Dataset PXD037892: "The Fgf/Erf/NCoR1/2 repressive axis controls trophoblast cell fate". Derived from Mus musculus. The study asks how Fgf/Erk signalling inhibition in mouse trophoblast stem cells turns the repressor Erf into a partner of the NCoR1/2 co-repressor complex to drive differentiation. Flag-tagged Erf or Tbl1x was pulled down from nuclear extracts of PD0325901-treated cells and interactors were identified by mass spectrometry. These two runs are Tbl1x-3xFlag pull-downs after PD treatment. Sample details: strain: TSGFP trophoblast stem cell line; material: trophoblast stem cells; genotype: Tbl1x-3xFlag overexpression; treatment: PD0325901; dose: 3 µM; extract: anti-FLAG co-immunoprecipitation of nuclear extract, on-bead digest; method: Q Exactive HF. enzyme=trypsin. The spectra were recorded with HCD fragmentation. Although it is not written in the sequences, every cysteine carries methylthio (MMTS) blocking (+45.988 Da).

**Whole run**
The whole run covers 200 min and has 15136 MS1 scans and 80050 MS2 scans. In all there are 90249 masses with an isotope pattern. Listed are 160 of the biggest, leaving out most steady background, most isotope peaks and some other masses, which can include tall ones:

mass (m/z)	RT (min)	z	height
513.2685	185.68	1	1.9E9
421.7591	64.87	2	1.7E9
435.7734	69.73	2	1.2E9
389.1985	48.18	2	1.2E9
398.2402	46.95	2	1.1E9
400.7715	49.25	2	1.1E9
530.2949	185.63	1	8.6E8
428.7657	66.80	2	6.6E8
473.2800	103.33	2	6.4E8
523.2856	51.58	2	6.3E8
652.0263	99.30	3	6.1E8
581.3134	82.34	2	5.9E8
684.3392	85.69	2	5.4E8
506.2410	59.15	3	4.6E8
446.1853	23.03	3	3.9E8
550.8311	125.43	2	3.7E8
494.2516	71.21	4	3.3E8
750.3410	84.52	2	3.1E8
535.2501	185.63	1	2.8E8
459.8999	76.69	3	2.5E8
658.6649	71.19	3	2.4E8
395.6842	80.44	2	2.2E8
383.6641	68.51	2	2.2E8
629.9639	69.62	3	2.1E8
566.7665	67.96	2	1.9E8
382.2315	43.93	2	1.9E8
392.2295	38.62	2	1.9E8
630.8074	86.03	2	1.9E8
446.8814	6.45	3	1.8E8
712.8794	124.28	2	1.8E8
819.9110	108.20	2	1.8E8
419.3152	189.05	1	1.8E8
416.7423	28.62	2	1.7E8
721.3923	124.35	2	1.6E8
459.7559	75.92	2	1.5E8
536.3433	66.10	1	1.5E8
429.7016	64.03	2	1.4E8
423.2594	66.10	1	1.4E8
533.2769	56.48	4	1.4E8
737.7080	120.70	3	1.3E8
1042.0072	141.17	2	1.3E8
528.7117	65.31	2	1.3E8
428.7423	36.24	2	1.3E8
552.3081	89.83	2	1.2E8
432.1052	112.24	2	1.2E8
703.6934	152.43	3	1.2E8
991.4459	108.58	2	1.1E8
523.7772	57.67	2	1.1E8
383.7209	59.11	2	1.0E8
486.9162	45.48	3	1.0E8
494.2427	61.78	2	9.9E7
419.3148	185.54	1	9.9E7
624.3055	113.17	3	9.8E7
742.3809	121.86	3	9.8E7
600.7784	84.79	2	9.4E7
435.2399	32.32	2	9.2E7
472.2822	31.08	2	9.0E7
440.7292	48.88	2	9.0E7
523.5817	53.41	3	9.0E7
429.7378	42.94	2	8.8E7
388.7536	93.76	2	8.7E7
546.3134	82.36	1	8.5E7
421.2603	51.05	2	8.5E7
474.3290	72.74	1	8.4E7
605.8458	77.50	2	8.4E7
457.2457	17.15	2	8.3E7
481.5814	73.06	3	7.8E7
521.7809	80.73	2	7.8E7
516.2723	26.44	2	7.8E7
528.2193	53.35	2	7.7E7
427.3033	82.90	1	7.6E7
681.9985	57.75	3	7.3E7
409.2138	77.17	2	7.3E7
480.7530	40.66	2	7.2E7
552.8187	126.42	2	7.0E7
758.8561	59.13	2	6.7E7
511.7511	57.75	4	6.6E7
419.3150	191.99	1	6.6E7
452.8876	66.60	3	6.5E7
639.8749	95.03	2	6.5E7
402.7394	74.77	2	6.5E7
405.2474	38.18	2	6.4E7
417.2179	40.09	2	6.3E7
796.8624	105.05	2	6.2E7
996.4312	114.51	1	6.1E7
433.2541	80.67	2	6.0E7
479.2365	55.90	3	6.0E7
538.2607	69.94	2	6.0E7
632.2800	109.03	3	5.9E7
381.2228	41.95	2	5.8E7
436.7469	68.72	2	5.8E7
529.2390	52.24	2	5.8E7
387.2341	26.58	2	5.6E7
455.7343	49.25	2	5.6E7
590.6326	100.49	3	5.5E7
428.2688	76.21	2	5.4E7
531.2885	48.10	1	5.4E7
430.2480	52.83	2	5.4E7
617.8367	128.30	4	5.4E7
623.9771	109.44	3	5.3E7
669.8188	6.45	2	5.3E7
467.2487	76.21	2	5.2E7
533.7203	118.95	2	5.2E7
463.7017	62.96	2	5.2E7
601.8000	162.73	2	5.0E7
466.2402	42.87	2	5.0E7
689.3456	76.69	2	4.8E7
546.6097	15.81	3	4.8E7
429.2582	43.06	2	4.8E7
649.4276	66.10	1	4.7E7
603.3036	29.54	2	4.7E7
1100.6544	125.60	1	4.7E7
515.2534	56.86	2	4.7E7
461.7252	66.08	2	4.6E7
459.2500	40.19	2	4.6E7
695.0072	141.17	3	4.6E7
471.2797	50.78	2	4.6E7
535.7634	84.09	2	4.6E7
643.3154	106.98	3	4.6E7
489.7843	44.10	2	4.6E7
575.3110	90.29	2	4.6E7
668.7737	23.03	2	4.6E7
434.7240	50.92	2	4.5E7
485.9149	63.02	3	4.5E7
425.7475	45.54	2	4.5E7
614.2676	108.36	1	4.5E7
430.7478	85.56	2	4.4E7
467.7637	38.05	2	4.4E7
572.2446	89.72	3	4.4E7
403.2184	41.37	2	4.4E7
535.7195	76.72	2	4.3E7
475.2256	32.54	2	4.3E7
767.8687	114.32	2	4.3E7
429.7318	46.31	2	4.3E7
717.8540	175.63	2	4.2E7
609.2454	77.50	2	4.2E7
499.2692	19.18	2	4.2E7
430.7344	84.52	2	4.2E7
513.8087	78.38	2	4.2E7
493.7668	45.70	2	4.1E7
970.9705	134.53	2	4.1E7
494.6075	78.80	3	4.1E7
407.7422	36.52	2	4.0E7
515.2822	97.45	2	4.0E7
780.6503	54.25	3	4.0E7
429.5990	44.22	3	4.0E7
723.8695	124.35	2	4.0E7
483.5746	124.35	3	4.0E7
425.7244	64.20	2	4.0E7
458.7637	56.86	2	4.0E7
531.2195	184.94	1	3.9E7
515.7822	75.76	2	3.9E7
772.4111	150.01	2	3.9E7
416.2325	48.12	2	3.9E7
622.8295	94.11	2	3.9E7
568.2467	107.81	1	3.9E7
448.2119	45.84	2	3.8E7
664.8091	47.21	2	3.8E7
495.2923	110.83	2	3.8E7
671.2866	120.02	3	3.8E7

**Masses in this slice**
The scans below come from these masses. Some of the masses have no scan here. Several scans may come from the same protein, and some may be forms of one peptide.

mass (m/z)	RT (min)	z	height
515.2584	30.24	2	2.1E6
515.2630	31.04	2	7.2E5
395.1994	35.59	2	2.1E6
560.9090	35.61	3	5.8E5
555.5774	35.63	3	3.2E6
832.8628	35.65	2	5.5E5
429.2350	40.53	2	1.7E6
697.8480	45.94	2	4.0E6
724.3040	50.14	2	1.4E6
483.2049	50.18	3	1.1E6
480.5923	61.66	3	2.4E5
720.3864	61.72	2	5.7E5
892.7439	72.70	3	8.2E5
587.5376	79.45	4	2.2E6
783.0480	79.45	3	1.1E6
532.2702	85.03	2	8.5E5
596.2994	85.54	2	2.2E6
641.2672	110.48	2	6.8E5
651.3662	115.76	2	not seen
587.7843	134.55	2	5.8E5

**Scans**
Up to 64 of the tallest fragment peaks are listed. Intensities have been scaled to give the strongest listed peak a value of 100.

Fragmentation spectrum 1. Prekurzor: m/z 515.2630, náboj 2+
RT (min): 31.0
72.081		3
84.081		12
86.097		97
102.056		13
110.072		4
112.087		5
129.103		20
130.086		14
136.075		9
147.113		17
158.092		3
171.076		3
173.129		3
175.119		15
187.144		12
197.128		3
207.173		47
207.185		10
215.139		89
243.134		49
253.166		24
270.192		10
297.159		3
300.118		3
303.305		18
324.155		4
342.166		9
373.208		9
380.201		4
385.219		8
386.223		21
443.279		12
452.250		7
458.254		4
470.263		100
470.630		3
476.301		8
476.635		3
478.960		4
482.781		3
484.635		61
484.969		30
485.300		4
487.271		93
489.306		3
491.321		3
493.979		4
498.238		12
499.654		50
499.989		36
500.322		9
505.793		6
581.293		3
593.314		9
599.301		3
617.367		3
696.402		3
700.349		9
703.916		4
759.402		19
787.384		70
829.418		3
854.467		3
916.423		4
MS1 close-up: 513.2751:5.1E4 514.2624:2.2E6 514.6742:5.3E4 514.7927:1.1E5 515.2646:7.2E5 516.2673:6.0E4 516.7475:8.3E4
Rank 1: LESTEPPEK
Conf.: strong
Source protein: AT-rich interactive domain-containing protein 3A (Arid3a, Q62431)
Ion assignments: [(147.113, "y1"), (373.208, "y3"), (470.263, "y4"), (599.301, "y5"), (700.349, "y6"), (787.384, "y7"), (916.423, "y8"), (243.134, "b2"), (129.103, "y1-H2O"), (130.086, "y1-NH3"), (452.250, "y4-H2O"), (581.293, "y5-H2O"), (342.166, "y6-NH3++"), (215.139, "a2"), (324.155, "internal-EPP"), (84.081, "imm K-NH3"), (86.097, "imm L/I"), (102.056, "imm E")]

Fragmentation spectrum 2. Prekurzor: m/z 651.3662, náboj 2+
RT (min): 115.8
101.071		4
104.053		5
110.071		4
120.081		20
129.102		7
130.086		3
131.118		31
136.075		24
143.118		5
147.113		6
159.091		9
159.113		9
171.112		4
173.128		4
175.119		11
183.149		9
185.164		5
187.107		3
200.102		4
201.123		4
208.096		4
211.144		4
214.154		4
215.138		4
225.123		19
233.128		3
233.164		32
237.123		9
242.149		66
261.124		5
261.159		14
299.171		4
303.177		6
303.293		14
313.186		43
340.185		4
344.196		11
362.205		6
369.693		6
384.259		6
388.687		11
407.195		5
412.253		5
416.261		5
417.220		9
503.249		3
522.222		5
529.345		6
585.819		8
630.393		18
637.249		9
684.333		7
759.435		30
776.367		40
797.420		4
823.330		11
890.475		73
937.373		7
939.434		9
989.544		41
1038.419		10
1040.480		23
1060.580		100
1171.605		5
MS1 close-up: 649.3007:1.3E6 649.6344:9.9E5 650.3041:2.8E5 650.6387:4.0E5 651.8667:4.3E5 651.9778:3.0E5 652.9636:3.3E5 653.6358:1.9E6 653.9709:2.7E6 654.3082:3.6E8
Rank 1: LQAVMETLIQR
Conf.: very strong
Source protein: AT-rich interactive domain-containing protein 3A (Arid3a, Q62431)
Ion assignments: [(175.119, "y1"), (303.177, "y2"), (416.261, "y3"), (529.345, "y4"), (630.393, "y5"), (759.435, "y6"), (890.475, "y7"), (989.544, "y8"), (1060.580, "y9"), (242.149, "b2"), (313.186, "b3"), (412.253, "b4"), (1171.605, "y10-NH3"), (585.819, "y10-H2O++"), (225.123, "b2-NH3"), (214.154, "a2"), (384.259, "a4"), (143.118, "internal-AV-CO"), (171.112, "internal-AV"), (200.102, "internal-QA"), (215.138, "internal-TL"), (299.171, "internal-QAV"), (101.071, "imm Q"), (104.053, "imm M")]
Another precursor seems to contribute: FITYPFDQNR/2 at m/z 650.82, with b2 261.159, b3 362.205, y3 417.220, y6 776.367, y7 939.434, y8 1040.480

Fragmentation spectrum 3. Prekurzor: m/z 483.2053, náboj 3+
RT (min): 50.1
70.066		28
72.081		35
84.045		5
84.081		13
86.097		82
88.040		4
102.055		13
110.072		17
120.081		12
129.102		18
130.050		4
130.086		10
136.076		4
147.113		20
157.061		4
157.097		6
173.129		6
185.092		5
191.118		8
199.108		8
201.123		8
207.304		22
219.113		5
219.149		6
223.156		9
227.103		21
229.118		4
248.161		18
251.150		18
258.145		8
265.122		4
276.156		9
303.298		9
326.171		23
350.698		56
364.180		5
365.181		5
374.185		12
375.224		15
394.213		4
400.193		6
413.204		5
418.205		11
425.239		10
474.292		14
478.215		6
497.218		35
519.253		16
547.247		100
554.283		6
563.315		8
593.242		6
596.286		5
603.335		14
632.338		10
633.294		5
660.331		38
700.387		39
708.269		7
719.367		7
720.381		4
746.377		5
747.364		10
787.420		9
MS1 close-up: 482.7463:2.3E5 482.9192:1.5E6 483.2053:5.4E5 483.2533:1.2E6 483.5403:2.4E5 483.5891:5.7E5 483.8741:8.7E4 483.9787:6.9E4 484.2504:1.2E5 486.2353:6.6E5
Rank 1: HLMDVGSDDDDTK
Conf.: very strong
Source protein: AT-rich interactive domain-containing protein 3A (Arid3a, Q62431)
Ion assignments: [(147.113, "y1"), (248.161, "y2"), (478.215, "y4"), (593.242, "y5"), (708.269, "y6"), (251.150, "b2"), (497.218, "b4"), (596.286, "b5"), (129.102, "y1-H2O"), (130.086, "y1-NH3"), (364.180, "b3-H2O"), (223.156, "a2"), (72.081, "imm V"), (84.081, "imm K-NH3"), (86.097, "imm L/I"), (88.040, "imm D"), (110.072, "imm H")]
Another precursor seems to contribute: RSSSELSPEVVEK/3 at m/z 482.92, with y2 276.156, y3 375.224, b4 418.205, y4 474.292, b5 547.247, y5 603.335, b6 660.331, y6 700.387, b7 747.364, y7 787.420

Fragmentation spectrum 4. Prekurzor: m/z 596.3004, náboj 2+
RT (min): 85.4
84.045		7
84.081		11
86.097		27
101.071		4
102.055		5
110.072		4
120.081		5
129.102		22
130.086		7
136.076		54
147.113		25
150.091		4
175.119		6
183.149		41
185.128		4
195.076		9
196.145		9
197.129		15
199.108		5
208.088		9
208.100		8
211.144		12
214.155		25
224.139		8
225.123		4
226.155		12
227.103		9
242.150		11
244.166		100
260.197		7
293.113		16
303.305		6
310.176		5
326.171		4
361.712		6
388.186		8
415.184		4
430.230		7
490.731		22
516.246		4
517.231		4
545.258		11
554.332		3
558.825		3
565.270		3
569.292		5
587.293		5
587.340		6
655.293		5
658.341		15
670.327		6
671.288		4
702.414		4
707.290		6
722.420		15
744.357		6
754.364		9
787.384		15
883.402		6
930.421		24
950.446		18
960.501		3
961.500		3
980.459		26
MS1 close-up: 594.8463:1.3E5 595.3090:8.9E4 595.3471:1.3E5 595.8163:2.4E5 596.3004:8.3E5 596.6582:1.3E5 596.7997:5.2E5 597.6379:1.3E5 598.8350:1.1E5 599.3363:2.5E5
Rank 1: QLYELDADPK
Conf.: very strong
Source protein: AT-rich interactive domain-containing protein 3A (Arid3a, Q62431) (or a close relative)
Ion assignments: [(147.113, "y1"), (244.166, "y2"), (430.230, "y4"), (545.258, "y5"), (658.341, "y6"), (787.384, "y7"), (950.446, "y8"), (242.150, "b2"), (129.102, "y1-H2O"), (130.086, "y1-NH3"), (226.155, "y2-H2O"), (224.139, "b2-H2O"), (225.123, "b2-NH3"), (388.186, "b3-NH3"), (516.246, "b4-H2O"), (517.231, "b4-NH3"), (744.357, "b6-H2O"), (930.421, "b8-H2O"), (101.071, "a1"), (214.155, "a2"), (587.293, "parent-H2O++"), (293.113, "internal-YE"), (415.184, "internal-LDAD"), (84.045, "imm E-H2O"), (84.081, "imm K-NH3"), (86.097, "imm L/I"), (102.055, "imm E"), (136.076, "imm Y")]

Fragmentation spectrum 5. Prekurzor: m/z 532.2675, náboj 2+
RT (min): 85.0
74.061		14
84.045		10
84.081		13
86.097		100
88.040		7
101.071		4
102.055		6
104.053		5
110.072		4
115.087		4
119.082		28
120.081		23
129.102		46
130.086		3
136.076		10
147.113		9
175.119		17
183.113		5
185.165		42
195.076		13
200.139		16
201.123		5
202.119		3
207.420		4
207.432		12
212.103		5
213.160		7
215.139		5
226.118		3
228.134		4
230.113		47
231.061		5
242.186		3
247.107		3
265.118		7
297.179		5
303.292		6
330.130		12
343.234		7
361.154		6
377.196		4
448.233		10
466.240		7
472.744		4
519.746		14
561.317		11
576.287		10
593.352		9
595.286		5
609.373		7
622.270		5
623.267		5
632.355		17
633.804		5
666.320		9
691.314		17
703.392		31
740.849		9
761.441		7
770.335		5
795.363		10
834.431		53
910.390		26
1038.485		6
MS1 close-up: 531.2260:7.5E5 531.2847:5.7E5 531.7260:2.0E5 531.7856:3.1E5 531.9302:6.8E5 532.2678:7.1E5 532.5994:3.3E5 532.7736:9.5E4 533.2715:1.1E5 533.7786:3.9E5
Rank 1: TQMAALAAMR
Conf.: strong
Source protein: AT-rich interactive domain-containing protein 3A (Arid3a, Q62431)
Ion assignments: [(175.119, "y1"), (377.196, "y3"), (448.233, "y4"), (561.317, "y5"), (632.355, "y6"), (703.392, "y7"), (834.431, "y8"), (230.113, "b2"), (361.154, "b3"), (212.103, "b2-H2O"), (74.061, "a1"), (202.119, "a2"), (84.045, "imm Q-NH3"), (86.097, "imm L/I"), (101.071, "imm Q"), (104.053, "imm M")]
Another precursor seems to contribute: IVDDLKDEAEQYR/3 at m/z 531.93, with b2 213.160, y3 466.240, y4 595.286, y5 666.320, y6 795.363, y7 910.390, y8 1038.485

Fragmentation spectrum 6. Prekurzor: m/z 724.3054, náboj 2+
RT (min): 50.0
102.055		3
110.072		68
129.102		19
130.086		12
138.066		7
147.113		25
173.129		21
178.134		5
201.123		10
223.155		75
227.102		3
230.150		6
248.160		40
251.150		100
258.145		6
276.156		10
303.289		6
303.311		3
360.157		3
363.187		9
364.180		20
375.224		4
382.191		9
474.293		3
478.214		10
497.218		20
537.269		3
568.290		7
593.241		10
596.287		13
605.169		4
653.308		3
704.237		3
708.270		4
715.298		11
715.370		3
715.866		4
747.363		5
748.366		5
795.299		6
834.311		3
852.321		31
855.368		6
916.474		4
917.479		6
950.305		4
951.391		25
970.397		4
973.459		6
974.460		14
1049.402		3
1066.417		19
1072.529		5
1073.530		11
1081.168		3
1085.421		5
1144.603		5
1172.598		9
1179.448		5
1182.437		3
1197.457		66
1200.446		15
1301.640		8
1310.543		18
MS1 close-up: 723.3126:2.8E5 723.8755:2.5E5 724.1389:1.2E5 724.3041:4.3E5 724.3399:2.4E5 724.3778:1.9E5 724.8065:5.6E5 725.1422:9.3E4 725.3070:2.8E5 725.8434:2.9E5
Same neutral mass as scan 3, in a different charge state and at about the same time. Recurring here: scan 3's b2, b4, b5, y1, y2, y4, y5 and y6.
Rank 1: HLMDVGSDDDDTK
Conf.: very strong
Source protein: AT-rich interactive domain-containing protein 3A (Arid3a, Q62431)
Ion assignments: [(147.113, "y1"), (248.160, "y2"), (363.187, "y3"), (478.214, "y4"), (593.241, "y5"), (708.270, "y6"), (795.299, "y7"), (852.321, "y8"), (951.391, "y9"), (1066.417, "y10"), (1197.457, "y11"), (1310.543, "y12"), (251.150, "b2"), (382.191, "b3"), (497.218, "b4"), (596.287, "b5"), (653.308, "b6"), (855.368, "b8"), (970.397, "b9"), (1085.421, "b10"), (1200.446, "b11"), (129.102, "y1-H2O"), (130.086, "y1-NH3"), (230.150, "y2-H2O"), (834.311, "y8-H2O"), (1179.448, "y11-H2O"), (364.180, "b3-H2O"), (1182.437, "b11-H2O"), (223.155, "a2"), (568.290, "a5"), (715.298, "parent-H2O++"), (360.157, "internal-LMD"), (110.072, "imm H")]
Another precursor seems to contribute: RSSSELSPEVVEK/2 at m/z 723.88, with y2 276.156, y3 375.224, y4 474.293, b7 747.363, b9 973.459, b10 1072.529

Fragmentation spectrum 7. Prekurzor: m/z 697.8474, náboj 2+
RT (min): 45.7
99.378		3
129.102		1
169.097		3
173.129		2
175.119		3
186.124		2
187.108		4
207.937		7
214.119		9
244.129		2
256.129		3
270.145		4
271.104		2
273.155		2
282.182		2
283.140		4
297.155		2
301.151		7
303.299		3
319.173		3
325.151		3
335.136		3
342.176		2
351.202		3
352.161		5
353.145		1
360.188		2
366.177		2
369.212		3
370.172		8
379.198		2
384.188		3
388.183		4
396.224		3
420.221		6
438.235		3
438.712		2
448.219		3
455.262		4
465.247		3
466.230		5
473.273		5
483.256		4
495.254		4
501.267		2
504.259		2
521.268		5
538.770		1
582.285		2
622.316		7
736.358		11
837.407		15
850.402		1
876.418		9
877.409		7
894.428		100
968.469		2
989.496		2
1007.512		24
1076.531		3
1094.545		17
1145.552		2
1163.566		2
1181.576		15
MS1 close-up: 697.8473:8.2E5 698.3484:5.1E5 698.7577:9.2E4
Rank 1: GGVSSIGTNTTTGSR
Conf.: very strong
Source protein: AT-rich interactive domain-containing protein 3A (Arid3a, Q62431)
Ion assignments: [(175.119, "y1"), (319.173, "y3"), (420.221, "y4"), (521.268, "y5"), (622.316, "y6"), (736.358, "y7"), (837.407, "y8"), (894.428, "y9"), (1007.512, "y10"), (504.259, "y10++"), (1094.545, "y11"), (1181.576, "y12"), (214.119, "b3"), (301.151, "b4"), (388.183, "b5"), (501.267, "b6"), (1076.531, "b12"), (876.418, "y9-H2O"), (877.409, "y9-NH3"), (438.712, "y9-H2O++"), (989.496, "y10-H2O"), (495.254, "y10-H2O++"), (538.770, "y11-H2O++"), (1163.566, "y12-H2O"), (582.285, "y12-H2O++"), (283.140, "b4-H2O"), (370.172, "b5-H2O"), (483.256, "b6-H2O"), (186.124, "a3"), (273.155, "a4"), (360.188, "a5"), (473.273, "a6"), (169.097, "internal-VS-H2O"), (187.108, "internal-VS"), (244.129, "internal-GVS")]

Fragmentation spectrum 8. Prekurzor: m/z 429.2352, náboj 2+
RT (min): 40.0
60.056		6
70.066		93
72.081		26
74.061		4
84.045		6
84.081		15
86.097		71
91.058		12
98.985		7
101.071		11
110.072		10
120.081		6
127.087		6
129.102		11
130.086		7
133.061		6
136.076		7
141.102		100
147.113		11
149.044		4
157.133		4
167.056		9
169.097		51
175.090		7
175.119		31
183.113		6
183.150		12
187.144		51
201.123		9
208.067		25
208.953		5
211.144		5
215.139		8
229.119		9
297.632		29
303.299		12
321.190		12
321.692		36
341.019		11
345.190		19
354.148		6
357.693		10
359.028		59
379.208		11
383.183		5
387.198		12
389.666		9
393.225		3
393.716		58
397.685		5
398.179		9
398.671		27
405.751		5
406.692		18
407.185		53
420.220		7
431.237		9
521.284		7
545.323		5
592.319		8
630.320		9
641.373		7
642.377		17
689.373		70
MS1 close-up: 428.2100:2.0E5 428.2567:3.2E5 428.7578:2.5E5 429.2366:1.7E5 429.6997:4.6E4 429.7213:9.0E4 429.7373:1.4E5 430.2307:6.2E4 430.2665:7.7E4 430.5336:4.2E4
Rank 1: APPAQAFR
Conf.: very strong
Source protein: AT-rich interactive domain-containing protein 3A (Arid3a, Q62431)
Ion assignments: [(175.119, "y1"), (393.225, "y3"), (521.284, "y4"), (592.319, "y5"), (689.373, "y6"), (345.190, "y6++"), (393.716, "y7++"), (169.097, "b2"), (141.102, "a2"), (70.066, "imm P"), (84.045, "imm Q-NH3"), (101.071, "imm Q"), (120.081, "imm F")]

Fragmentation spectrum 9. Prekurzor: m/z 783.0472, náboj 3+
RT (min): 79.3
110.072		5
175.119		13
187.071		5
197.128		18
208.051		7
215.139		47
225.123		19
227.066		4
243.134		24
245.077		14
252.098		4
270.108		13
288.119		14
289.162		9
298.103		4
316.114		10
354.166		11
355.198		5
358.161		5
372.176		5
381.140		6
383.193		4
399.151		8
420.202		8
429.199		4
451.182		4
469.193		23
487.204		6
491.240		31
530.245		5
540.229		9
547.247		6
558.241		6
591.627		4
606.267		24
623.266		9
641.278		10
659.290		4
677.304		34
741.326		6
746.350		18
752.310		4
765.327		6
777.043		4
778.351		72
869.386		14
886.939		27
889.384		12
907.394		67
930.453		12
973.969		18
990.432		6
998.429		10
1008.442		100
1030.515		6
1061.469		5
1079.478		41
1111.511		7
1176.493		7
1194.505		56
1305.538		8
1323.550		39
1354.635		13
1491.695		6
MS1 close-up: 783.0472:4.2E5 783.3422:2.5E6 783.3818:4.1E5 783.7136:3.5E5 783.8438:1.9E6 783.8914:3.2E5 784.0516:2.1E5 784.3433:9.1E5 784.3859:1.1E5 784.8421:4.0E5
Rank 1: EGTLSSPALHGSVLEGAGHAEGDR
Conf.: very strong
Source protein: AT-rich interactive domain-containing protein 3A (Arid3a, Q62431)
Ion assignments: [(175.119, "y1"), (547.247, "y5"), (741.326, "y7"), (869.386, "y9"), (998.429, "y10"), (1111.511, "y11"), (1354.635, "y14"), (1491.695, "y15"), (746.350, "y15++"), (886.939, "y18++"), (930.453, "y19++"), (973.969, "y20++"), (1030.515, "y21++"), (187.071, "b2"), (288.119, "b3"), (270.108, "b3-H2O"), (383.193, "b4-H2O"), (777.043, "parent-H2O+++"), (110.072, "imm H")]
Another precursor seems to contribute: ELEDATETADAMNR/2 at m/z 783.34, with b2 243.134, y2 289.162, b3 372.176, y3 420.202, b4 487.204, y4 491.240, b5 558.241, y5 606.267, b6 659.290, y6 677.304, y7 778.351, b8 889.384, y8 907.394, y9 1008.442, y10 1079.478, y11 1194.505, y12 1323.550

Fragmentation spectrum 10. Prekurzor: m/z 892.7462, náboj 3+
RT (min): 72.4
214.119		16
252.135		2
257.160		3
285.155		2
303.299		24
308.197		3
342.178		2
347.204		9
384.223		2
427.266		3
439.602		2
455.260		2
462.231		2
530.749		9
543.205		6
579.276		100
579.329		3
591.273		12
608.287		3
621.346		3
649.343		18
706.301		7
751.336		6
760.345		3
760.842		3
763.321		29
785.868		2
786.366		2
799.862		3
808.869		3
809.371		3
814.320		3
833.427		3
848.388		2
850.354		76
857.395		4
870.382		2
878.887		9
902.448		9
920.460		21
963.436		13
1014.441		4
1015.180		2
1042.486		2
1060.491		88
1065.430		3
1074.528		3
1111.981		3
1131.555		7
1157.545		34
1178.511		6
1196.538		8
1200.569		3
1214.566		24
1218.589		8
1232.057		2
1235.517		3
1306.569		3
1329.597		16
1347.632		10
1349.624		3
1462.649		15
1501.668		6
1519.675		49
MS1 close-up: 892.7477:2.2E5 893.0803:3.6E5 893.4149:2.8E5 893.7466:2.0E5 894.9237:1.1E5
Rank 1: AAAAGLGHPSSPGGSEDGPPISGDEDTAR
Conf.: very strong
Source protein: AT-rich interactive domain-containing protein 3A (Arid3a, Q62431)
Ion assignments: [(347.204, "y3"), (462.231, "y4"), (591.273, "y5"), (706.301, "y6"), (763.321, "y7"), (850.354, "y8"), (963.436, "y9"), (1060.491, "y10"), (530.749, "y10++"), (1157.545, "y11"), (579.276, "y11++"), (1214.566, "y12"), (1329.597, "y13"), (878.887, "y18++"), (1014.441, "y21++"), (1196.538, "y25++"), (1232.057, "y26++"), (214.119, "b3"), (285.155, "b4"), (342.178, "b5"), (455.260, "b6"), (649.343, "b8"), (833.427, "b10"), (920.460, "b11"), (1074.528, "b13"), (1131.555, "b14"), (1218.589, "b15"), (1347.632, "b16"), (1462.649, "b17"), (1519.675, "b18"), (760.345, "b18++"), (808.869, "b19++"), (857.395, "b20++"), (1042.486, "y10-H2O"), (902.448, "b11-H2O"), (1200.569, "b15-H2O"), (1501.668, "b18-H2O"), (751.336, "b18-H2O++"), (799.862, "b19-H2O++"), (848.388, "b20-H2O++"), (257.160, "a4"), (427.266, "a6"), (621.346, "a8"), (252.135, "internal-GPP"), (308.197, "internal-PPI"), (543.205, "internal-PGGSED"), (760.842, "b18++ iso1"), (809.371, "b19++ iso1")]

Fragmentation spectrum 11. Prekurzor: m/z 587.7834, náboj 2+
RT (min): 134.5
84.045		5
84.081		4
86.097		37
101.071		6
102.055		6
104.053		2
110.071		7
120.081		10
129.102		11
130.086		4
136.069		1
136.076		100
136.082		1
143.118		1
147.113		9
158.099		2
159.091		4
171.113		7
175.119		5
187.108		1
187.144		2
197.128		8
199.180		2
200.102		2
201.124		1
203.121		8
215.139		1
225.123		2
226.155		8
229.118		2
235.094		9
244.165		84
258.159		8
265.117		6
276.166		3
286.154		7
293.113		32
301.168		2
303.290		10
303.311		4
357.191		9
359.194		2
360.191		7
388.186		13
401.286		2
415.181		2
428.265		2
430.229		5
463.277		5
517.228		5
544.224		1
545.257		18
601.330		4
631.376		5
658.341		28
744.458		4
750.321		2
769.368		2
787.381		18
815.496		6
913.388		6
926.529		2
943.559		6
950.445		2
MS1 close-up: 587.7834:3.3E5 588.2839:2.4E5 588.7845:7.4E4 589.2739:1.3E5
Compared with scan 4, this peptide measures about 17.03 Da lighter. Shared peaks include that scan's y1, y2, y4, y5, y6, y7 and y8. Moved by the same mass: scan 4's b2 to 225.123.
Rank 1: [Gln->pyro-Glu]-QLYELDADPK
Conf.: very strong
Source protein: AT-rich interactive domain-containing protein 3A (Arid3a, Q62431) (or a close relative)
Ion assignments: [(147.113, "y1"), (244.165, "y2"), (359.194, "y3"), (430.229, "y4"), (545.257, "y5"), (658.341, "y6"), (787.381, "y7"), (950.445, "y8"), (225.123, "b2"), (388.186, "b3"), (517.228, "b4"), (129.102, "y1-H2O"), (130.086, "y1-NH3"), (226.155, "y2-H2O"), (769.368, "y7-H2O"), (913.388, "b8-H2O"), (84.045, "a1"), (197.128, "a2"), (360.191, "a3"), (201.124, "internal-LD-CO"), (229.118, "internal-LD"), (265.117, "internal-YE-CO"), (293.113, "internal-YE"), (415.181, "internal-LDAD"), (84.081, "imm K-NH3"), (86.097, "imm L/I"), (101.071, "imm Q"), (102.055, "imm E"), (136.076, "imm Y")]

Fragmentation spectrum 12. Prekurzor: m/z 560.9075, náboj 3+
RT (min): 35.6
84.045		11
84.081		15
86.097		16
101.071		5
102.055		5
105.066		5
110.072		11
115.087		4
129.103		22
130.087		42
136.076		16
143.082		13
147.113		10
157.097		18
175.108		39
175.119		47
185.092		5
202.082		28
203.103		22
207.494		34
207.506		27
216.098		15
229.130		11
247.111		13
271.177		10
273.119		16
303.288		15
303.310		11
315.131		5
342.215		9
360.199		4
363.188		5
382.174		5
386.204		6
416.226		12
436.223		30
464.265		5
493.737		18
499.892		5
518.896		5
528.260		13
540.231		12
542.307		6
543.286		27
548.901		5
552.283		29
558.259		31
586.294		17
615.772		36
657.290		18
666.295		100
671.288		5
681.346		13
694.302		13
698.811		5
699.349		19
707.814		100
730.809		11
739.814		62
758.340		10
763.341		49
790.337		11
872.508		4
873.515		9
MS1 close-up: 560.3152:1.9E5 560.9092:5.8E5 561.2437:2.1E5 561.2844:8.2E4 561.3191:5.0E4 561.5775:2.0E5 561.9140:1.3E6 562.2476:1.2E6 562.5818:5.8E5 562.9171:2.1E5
Rank 1: TTM[Oxidation]TDEDREPENAR
Conf.: very strong
Source protein: AT-rich interactive domain-containing protein 3A (Arid3a, Q62431)
Ion assignments: [(175.119, "y1"), (360.199, "y3"), (586.294, "y5"), (436.223, "y7++"), (493.737, "y8++"), (558.259, "y9++"), (615.772, "y10++"), (666.295, "y11++"), (739.814, "y12++"), (790.337, "y13++"), (203.103, "b2"), (229.130, "y2-NH3"), (657.290, "y11-H2O++"), (707.814, "y12-CH4SO++"), (730.809, "y12-H2O++"), (758.340, "y13-CH4SO++"), (185.092, "b2-H2O"), (175.108, "a2"), (315.131, "internal-ENA"), (84.045, "imm E-H2O"), (102.055, "imm E")]

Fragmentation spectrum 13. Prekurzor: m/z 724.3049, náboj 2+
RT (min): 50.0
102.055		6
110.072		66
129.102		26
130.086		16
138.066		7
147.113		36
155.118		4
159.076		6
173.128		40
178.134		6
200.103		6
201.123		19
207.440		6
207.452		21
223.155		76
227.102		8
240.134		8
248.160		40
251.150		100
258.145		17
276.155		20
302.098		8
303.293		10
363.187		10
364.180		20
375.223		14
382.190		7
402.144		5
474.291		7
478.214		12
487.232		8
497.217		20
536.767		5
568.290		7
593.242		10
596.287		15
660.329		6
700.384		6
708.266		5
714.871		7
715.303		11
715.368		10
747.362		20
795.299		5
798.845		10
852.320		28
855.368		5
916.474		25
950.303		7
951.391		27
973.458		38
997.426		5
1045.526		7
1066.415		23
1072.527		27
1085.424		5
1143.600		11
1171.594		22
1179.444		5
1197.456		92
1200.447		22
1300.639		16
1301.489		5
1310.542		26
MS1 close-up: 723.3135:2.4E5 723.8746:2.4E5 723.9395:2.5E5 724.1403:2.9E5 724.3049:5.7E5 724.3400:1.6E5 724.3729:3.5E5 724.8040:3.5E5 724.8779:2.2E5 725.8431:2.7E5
Same precursor as scan 6 and at about the same time. Shared peaks include that scan's y5, y6, y7, y8, y9, y10, y11 and y12.
Rank 1: HLMDVGSDDDDTK
Conf.: very strong
Source protein: AT-rich interactive domain-containing protein 3A (Arid3a, Q62431)
Ion assignments: [(147.113, "y1"), (248.160, "y2"), (363.187, "y3"), (478.214, "y4"), (593.242, "y5"), (708.266, "y6"), (795.299, "y7"), (852.320, "y8"), (951.391, "y9"), (1066.415, "y10"), (1197.456, "y11"), (1310.542, "y12"), (251.150, "b2"), (382.190, "b3"), (497.217, "b4"), (596.287, "b5"), (855.368, "b8"), (1085.424, "b10"), (1200.447, "b11"), (1301.489, "b12"), (129.102, "y1-H2O"), (130.086, "y1-NH3"), (1179.444, "y11-H2O"), (364.180, "b3-H2O"), (223.155, "a2"), (568.290, "a5"), (715.303, "parent-H2O++"), (110.072, "imm H")]
Another precursor seems to contribute: RSSSELSPEVVEK/2 at m/z 723.88, with y2 276.155, y3 375.223, y4 474.291, b6 660.329, y6 700.384, b7 747.362, b9 973.458, b10 1072.527, b11 1171.594, b12 1300.639

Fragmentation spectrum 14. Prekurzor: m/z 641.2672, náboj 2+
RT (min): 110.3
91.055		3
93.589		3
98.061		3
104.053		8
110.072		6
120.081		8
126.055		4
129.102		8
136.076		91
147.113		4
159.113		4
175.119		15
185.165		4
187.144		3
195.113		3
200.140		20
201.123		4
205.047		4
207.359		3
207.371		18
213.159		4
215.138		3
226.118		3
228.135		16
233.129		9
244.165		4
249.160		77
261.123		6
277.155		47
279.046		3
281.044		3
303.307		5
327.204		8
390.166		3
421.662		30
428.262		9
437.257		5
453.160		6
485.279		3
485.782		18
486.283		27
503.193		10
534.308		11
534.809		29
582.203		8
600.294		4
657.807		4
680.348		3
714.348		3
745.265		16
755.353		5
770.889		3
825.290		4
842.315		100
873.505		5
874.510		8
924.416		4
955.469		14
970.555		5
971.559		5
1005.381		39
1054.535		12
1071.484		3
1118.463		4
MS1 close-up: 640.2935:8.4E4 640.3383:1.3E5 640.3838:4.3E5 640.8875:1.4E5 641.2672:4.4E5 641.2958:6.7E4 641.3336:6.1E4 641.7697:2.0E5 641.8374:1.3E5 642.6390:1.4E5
Rank 1: YLYPYECER
Conf.: very strong
Source protein: AT-rich interactive domain-containing protein 3A (Arid3a, Q62431)
Ion assignments: [(175.119, "y1"), (453.160, "y3"), (582.203, "y4"), (745.265, "y5"), (842.315, "y6"), (421.662, "y6++"), (1005.381, "y7"), (503.193, "y7++"), (1118.463, "y8"), (277.155, "b2"), (825.290, "y6-NH3"), (249.160, "a2"), (233.129, "internal-YP-CO"), (261.123, "internal-YP"), (279.046, "internal-EC"), (390.166, "internal-PYE"), (136.076, "imm Y")]
Another precursor seems to contribute: NIVLSGGSTMFR/2 at m/z 641.34, with b2 228.135, b3 327.204, y7 755.353, y9 955.469, y10 1054.535

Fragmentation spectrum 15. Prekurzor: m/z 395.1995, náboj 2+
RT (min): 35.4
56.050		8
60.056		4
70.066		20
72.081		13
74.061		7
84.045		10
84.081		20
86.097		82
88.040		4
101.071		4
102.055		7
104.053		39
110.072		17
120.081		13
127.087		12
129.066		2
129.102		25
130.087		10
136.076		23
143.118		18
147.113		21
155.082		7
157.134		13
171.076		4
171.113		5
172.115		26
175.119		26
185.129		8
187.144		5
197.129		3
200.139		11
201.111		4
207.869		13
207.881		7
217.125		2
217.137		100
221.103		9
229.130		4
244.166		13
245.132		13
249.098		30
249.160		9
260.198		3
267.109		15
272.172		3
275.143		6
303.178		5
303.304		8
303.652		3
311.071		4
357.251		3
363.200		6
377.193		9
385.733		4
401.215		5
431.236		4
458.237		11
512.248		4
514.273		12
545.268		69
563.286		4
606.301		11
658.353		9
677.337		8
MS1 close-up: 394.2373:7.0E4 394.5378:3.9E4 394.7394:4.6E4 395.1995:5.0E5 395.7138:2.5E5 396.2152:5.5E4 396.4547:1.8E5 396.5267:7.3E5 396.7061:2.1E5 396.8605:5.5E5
Rank 1: MLSGPER
Conf.: very strong
Source protein: AT-rich interactive domain-containing protein 3A (Arid3a, Q62431)
Ion assignments: [(175.119, "y1"), (401.215, "y3"), (458.237, "y4"), (545.268, "y5"), (658.353, "y6"), (245.132, "b2"), (217.137, "a2"), (127.087, "internal-GP-CO"), (155.082, "internal-GP"), (70.066, "imm P"), (84.045, "imm E-H2O"), (86.097, "imm L/I"), (102.055, "imm E"), (104.053, "imm M")]

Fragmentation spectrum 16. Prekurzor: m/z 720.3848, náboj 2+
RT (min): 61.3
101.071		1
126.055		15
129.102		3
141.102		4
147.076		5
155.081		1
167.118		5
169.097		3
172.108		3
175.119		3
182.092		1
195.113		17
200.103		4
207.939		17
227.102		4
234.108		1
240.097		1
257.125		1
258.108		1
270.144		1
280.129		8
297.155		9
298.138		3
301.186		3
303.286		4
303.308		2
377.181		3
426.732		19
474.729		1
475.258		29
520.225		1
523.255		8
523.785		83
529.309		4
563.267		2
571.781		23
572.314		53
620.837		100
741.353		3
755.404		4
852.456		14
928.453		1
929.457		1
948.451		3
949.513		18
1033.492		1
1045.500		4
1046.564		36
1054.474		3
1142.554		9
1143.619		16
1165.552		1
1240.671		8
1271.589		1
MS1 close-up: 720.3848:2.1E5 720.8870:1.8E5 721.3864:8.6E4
Rank 1: QAPPPPPPEPTGVR
Conf.: very strong
Source protein: AT-rich interactive domain-containing protein 3A (Arid3a, Q62431)
Ion assignments: [(175.119, "y1"), (529.309, "y5"), (755.404, "y7"), (852.456, "y8"), (426.732, "y8++"), (949.513, "y9"), (475.258, "y9++"), (1046.564, "y10"), (523.785, "y10++"), (1143.619, "y11"), (572.314, "y11++"), (1240.671, "y12"), (620.837, "y12++"), (200.103, "b2"), (297.155, "b3"), (182.092, "b2-H2O"), (280.129, "b3-NH3"), (377.181, "b4-NH3"), (101.071, "a1"), (172.108, "a2"), (141.102, "internal-AP-CO"), (167.118, "internal-PP-CO"), (169.097, "internal-AP"), (195.113, "internal-PP"), (227.102, "internal-PE")]

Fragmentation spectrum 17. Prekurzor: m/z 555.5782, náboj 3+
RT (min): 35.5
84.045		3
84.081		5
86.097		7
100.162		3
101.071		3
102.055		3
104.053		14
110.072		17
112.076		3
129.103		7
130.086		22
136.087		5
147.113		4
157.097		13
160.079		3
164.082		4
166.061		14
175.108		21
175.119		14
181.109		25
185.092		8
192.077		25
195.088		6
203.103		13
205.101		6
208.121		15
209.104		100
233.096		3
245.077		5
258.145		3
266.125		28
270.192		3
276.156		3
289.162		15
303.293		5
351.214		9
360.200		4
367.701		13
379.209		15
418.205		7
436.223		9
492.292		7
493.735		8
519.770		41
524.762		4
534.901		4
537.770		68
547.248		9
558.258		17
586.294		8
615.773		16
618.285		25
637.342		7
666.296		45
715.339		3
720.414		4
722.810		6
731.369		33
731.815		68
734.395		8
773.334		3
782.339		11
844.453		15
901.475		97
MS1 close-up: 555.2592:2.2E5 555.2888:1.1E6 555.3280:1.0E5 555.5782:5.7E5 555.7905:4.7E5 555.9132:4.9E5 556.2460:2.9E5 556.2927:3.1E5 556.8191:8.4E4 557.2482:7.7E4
Relative to scan 12, this peptide measures about 15.99 Da lighter. Recurring here: that scan's y1, y3, y5, y7++, y8++, y9++, y10++ and y11++. Shifted by that mass, divided by the ion's charge: scan 12's y12++ to 731.815, y13++ to 782.339.
Rank 1: TTMTDEDREPENAR
Conf.: very strong
Source protein: AT-rich interactive domain-containing protein 3A (Arid3a, Q62431)
Ion assignments: [(175.119, "y1"), (360.200, "y3"), (586.294, "y5"), (715.339, "y6"), (436.223, "y7++"), (493.735, "y8++"), (558.258, "y9++"), (615.773, "y10++"), (666.296, "y11++"), (731.815, "y12++"), (782.339, "y13++"), (203.103, "b2"), (722.810, "y12-H2O++"), (773.334, "y13-H2O++"), (185.092, "b2-H2O"), (175.108, "a2"), (84.045, "imm E-H2O"), (102.055, "imm E"), (104.053, "imm M")]
Another precursor seems to contribute: AHGLLAEENR/2 at m/z 555.29, with b2 209.104, b3 266.125, y2 289.162, b4 379.209, y3 418.205, b5 492.292, y4 547.248, y5 618.285, y6 731.369, y7 844.453, y8 901.475

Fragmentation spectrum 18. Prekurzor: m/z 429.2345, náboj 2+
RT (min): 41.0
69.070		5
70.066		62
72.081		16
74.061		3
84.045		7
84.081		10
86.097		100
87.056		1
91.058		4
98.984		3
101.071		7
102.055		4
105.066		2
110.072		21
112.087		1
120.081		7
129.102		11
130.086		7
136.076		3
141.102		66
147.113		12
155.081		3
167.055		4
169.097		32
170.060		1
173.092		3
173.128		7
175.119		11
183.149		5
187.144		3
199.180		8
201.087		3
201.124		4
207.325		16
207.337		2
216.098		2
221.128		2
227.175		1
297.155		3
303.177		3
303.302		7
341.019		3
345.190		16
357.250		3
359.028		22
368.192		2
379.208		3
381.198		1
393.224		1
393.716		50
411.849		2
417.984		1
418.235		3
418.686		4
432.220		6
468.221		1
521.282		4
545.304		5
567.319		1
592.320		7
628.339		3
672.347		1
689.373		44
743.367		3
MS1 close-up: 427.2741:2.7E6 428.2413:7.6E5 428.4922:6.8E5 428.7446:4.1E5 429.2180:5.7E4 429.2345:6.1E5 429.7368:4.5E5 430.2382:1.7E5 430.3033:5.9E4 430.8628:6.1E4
Same precursor as scan 8. Shared peaks include that scan's b2, y1, y3, y4, y5, y6, y6++ and y7++.
Rank 1: APPAQAFR
Conf.: very strong
Source protein: AT-rich interactive domain-containing protein 3A (Arid3a, Q62431)
Ion assignments: [(175.119, "y1"), (393.224, "y3"), (521.282, "y4"), (592.320, "y5"), (689.373, "y6"), (345.190, "y6++"), (393.716, "y7++"), (169.097, "b2"), (672.347, "y6-NH3"), (141.102, "a2"), (297.155, "internal-PAQ"), (368.192, "internal-PAQA"), (70.066, "imm P"), (84.045, "imm Q-NH3"), (101.071, "imm Q"), (112.087, "imm R-NH3"), (120.081, "imm F")]

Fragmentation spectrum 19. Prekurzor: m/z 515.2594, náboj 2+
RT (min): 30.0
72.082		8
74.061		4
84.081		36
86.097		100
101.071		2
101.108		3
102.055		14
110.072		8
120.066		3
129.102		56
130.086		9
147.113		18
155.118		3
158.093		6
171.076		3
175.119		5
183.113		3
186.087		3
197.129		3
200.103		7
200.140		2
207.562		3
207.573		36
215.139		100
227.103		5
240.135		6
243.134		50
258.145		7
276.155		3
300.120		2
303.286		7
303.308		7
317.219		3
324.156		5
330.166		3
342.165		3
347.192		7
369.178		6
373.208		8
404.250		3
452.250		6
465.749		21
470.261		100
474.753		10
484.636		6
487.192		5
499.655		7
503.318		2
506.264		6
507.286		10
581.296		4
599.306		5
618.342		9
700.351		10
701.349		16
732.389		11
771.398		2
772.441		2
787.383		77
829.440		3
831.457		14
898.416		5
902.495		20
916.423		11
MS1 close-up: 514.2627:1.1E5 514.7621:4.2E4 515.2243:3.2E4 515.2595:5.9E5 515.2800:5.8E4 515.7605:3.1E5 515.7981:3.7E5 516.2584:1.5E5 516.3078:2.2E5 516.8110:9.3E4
The same precursor as scan 1. Recurring here: that scan's b2, y1, y3, y4, y5, y6, y7 and y8.
Rank 1: LESTEPPEK
Conf.: very strong
Source protein: AT-rich interactive domain-containing protein 3A (Arid3a, Q62431)
Ion assignments: [(147.113, "y1"), (276.155, "y2"), (373.208, "y3"), (470.261, "y4"), (599.306, "y5"), (700.351, "y6"), (787.383, "y7"), (916.423, "y8"), (243.134, "b2"), (330.166, "b3"), (129.102, "y1-H2O"), (130.086, "y1-NH3"), (258.145, "y2-H2O"), (452.250, "y4-H2O"), (581.296, "y5-H2O"), (342.165, "y6-NH3++"), (898.416, "y8-H2O"), (215.139, "a2"), (227.103, "internal-EP"), (324.156, "internal-EPP"), (74.061, "imm T"), (84.081, "imm K-NH3"), (86.097, "imm L/I"), (101.108, "imm K"), (102.055, "imm E")]
Another precursor seems to contribute: KAVNDVSGLK/2 at m/z 515.80, with b2 200.140, y3 317.219, y4 404.250, y5 503.318, y6 618.342, y7 732.389, b8 771.398, y8 831.457, y9 902.495

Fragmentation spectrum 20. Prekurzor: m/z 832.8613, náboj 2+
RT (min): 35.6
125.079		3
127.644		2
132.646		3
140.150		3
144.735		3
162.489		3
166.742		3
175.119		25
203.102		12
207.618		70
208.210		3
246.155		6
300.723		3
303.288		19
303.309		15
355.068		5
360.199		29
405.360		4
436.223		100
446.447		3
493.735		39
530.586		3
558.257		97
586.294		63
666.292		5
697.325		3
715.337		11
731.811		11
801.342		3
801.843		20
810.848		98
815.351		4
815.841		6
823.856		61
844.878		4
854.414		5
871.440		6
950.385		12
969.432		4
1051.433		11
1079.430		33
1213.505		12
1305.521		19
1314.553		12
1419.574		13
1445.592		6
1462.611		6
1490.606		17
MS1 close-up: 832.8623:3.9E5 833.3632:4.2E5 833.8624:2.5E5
Same neutral mass as scan 17, at another charge and at about the same time. Shared peaks include that scan's y3, y5, y6, y7++, y8++, y9++, y11++ and y12++.
Rank 1: TTMTDEDREPENAR
Conf.: very strong
Source protein: AT-rich interactive domain-containing protein 3A (Arid3a, Q62431)
Ion assignments: [(175.119, "y1"), (246.155, "y2"), (360.199, "y3"), (586.294, "y5"), (715.337, "y6"), (871.440, "y7"), (436.223, "y7++"), (493.735, "y8++"), (558.257, "y9++"), (666.292, "y11++"), (1462.611, "y12"), (731.811, "y12++"), (203.102, "b2"), (950.385, "b8"), (1079.430, "b9"), (1305.521, "b11"), (1419.574, "b12"), (1490.606, "b13"), (697.325, "y6-H2O"), (854.414, "y7-NH3"), (969.432, "y8-NH3"), (1213.505, "y10-NH3"), (1314.553, "y11-NH3"), (1445.592, "y12-NH3"), (1051.433, "a9"), (823.856, "parent-H2O++")]

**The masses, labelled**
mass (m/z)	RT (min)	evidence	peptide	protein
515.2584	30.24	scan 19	LESTEPPEK	Arid3a
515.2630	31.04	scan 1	LESTEPPEK	Arid3a
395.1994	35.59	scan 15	MLSGPER	Arid3a
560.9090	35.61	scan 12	TTM[Oxidation]TDEDREPENAR	Arid3a
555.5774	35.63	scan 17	TTMTDEDREPENAR	Arid3a
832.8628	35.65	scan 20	TTMTDEDREPENAR	Arid3a
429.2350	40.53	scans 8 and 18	APPAQAFR	Arid3a
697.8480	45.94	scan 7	GGVSSIGTNTTTGSR	Arid3a
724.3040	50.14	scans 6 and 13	HLMDVGSDDDDTK	Arid3a
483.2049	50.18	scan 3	HLMDVGSDDDDTK	Arid3a
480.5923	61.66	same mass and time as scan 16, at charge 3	QAPPPPPPEPTGVR	Arid3a
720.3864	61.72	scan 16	QAPPPPPPEPTGVR	Arid3a
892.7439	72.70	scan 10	AAAAGLGHPSSPGGSEDGPPISGDEDTAR	Arid3a
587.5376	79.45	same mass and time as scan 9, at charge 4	EGTLSSPALHGSVLEGAGHAEGDR	Arid3a
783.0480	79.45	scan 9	EGTLSSPALHGSVLEGAGHAEGDR	Arid3a
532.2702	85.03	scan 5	TQMAALAAMR	Arid3a
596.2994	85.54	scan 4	QLYELDADPK	Arid3a (or a close relative)
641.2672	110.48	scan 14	YLYPYECER	Arid3a
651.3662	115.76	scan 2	LQAVMETLIQR	Arid3a
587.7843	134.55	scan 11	[Gln->pyro-Glu]-QLYELDADPK	Arid3a (or a close relative)

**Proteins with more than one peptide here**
- Scans 1, 2, 3, 4, 5, 6, 7, 8, 9, 10, 11, 12, 13, 14, 15, 16, 17, 18, 19 and 20: 13 peptides of AT-rich interactive domain-containing protein 3A (Arid3a, Q62431). These scans cover residues 3-13, 25-38, 41-54, 58-133, 185-192, 199-205, 236-245, 326-334, 458-466 and 555-569 of its 601 residues. 1 of the peptides could also come from a close relative.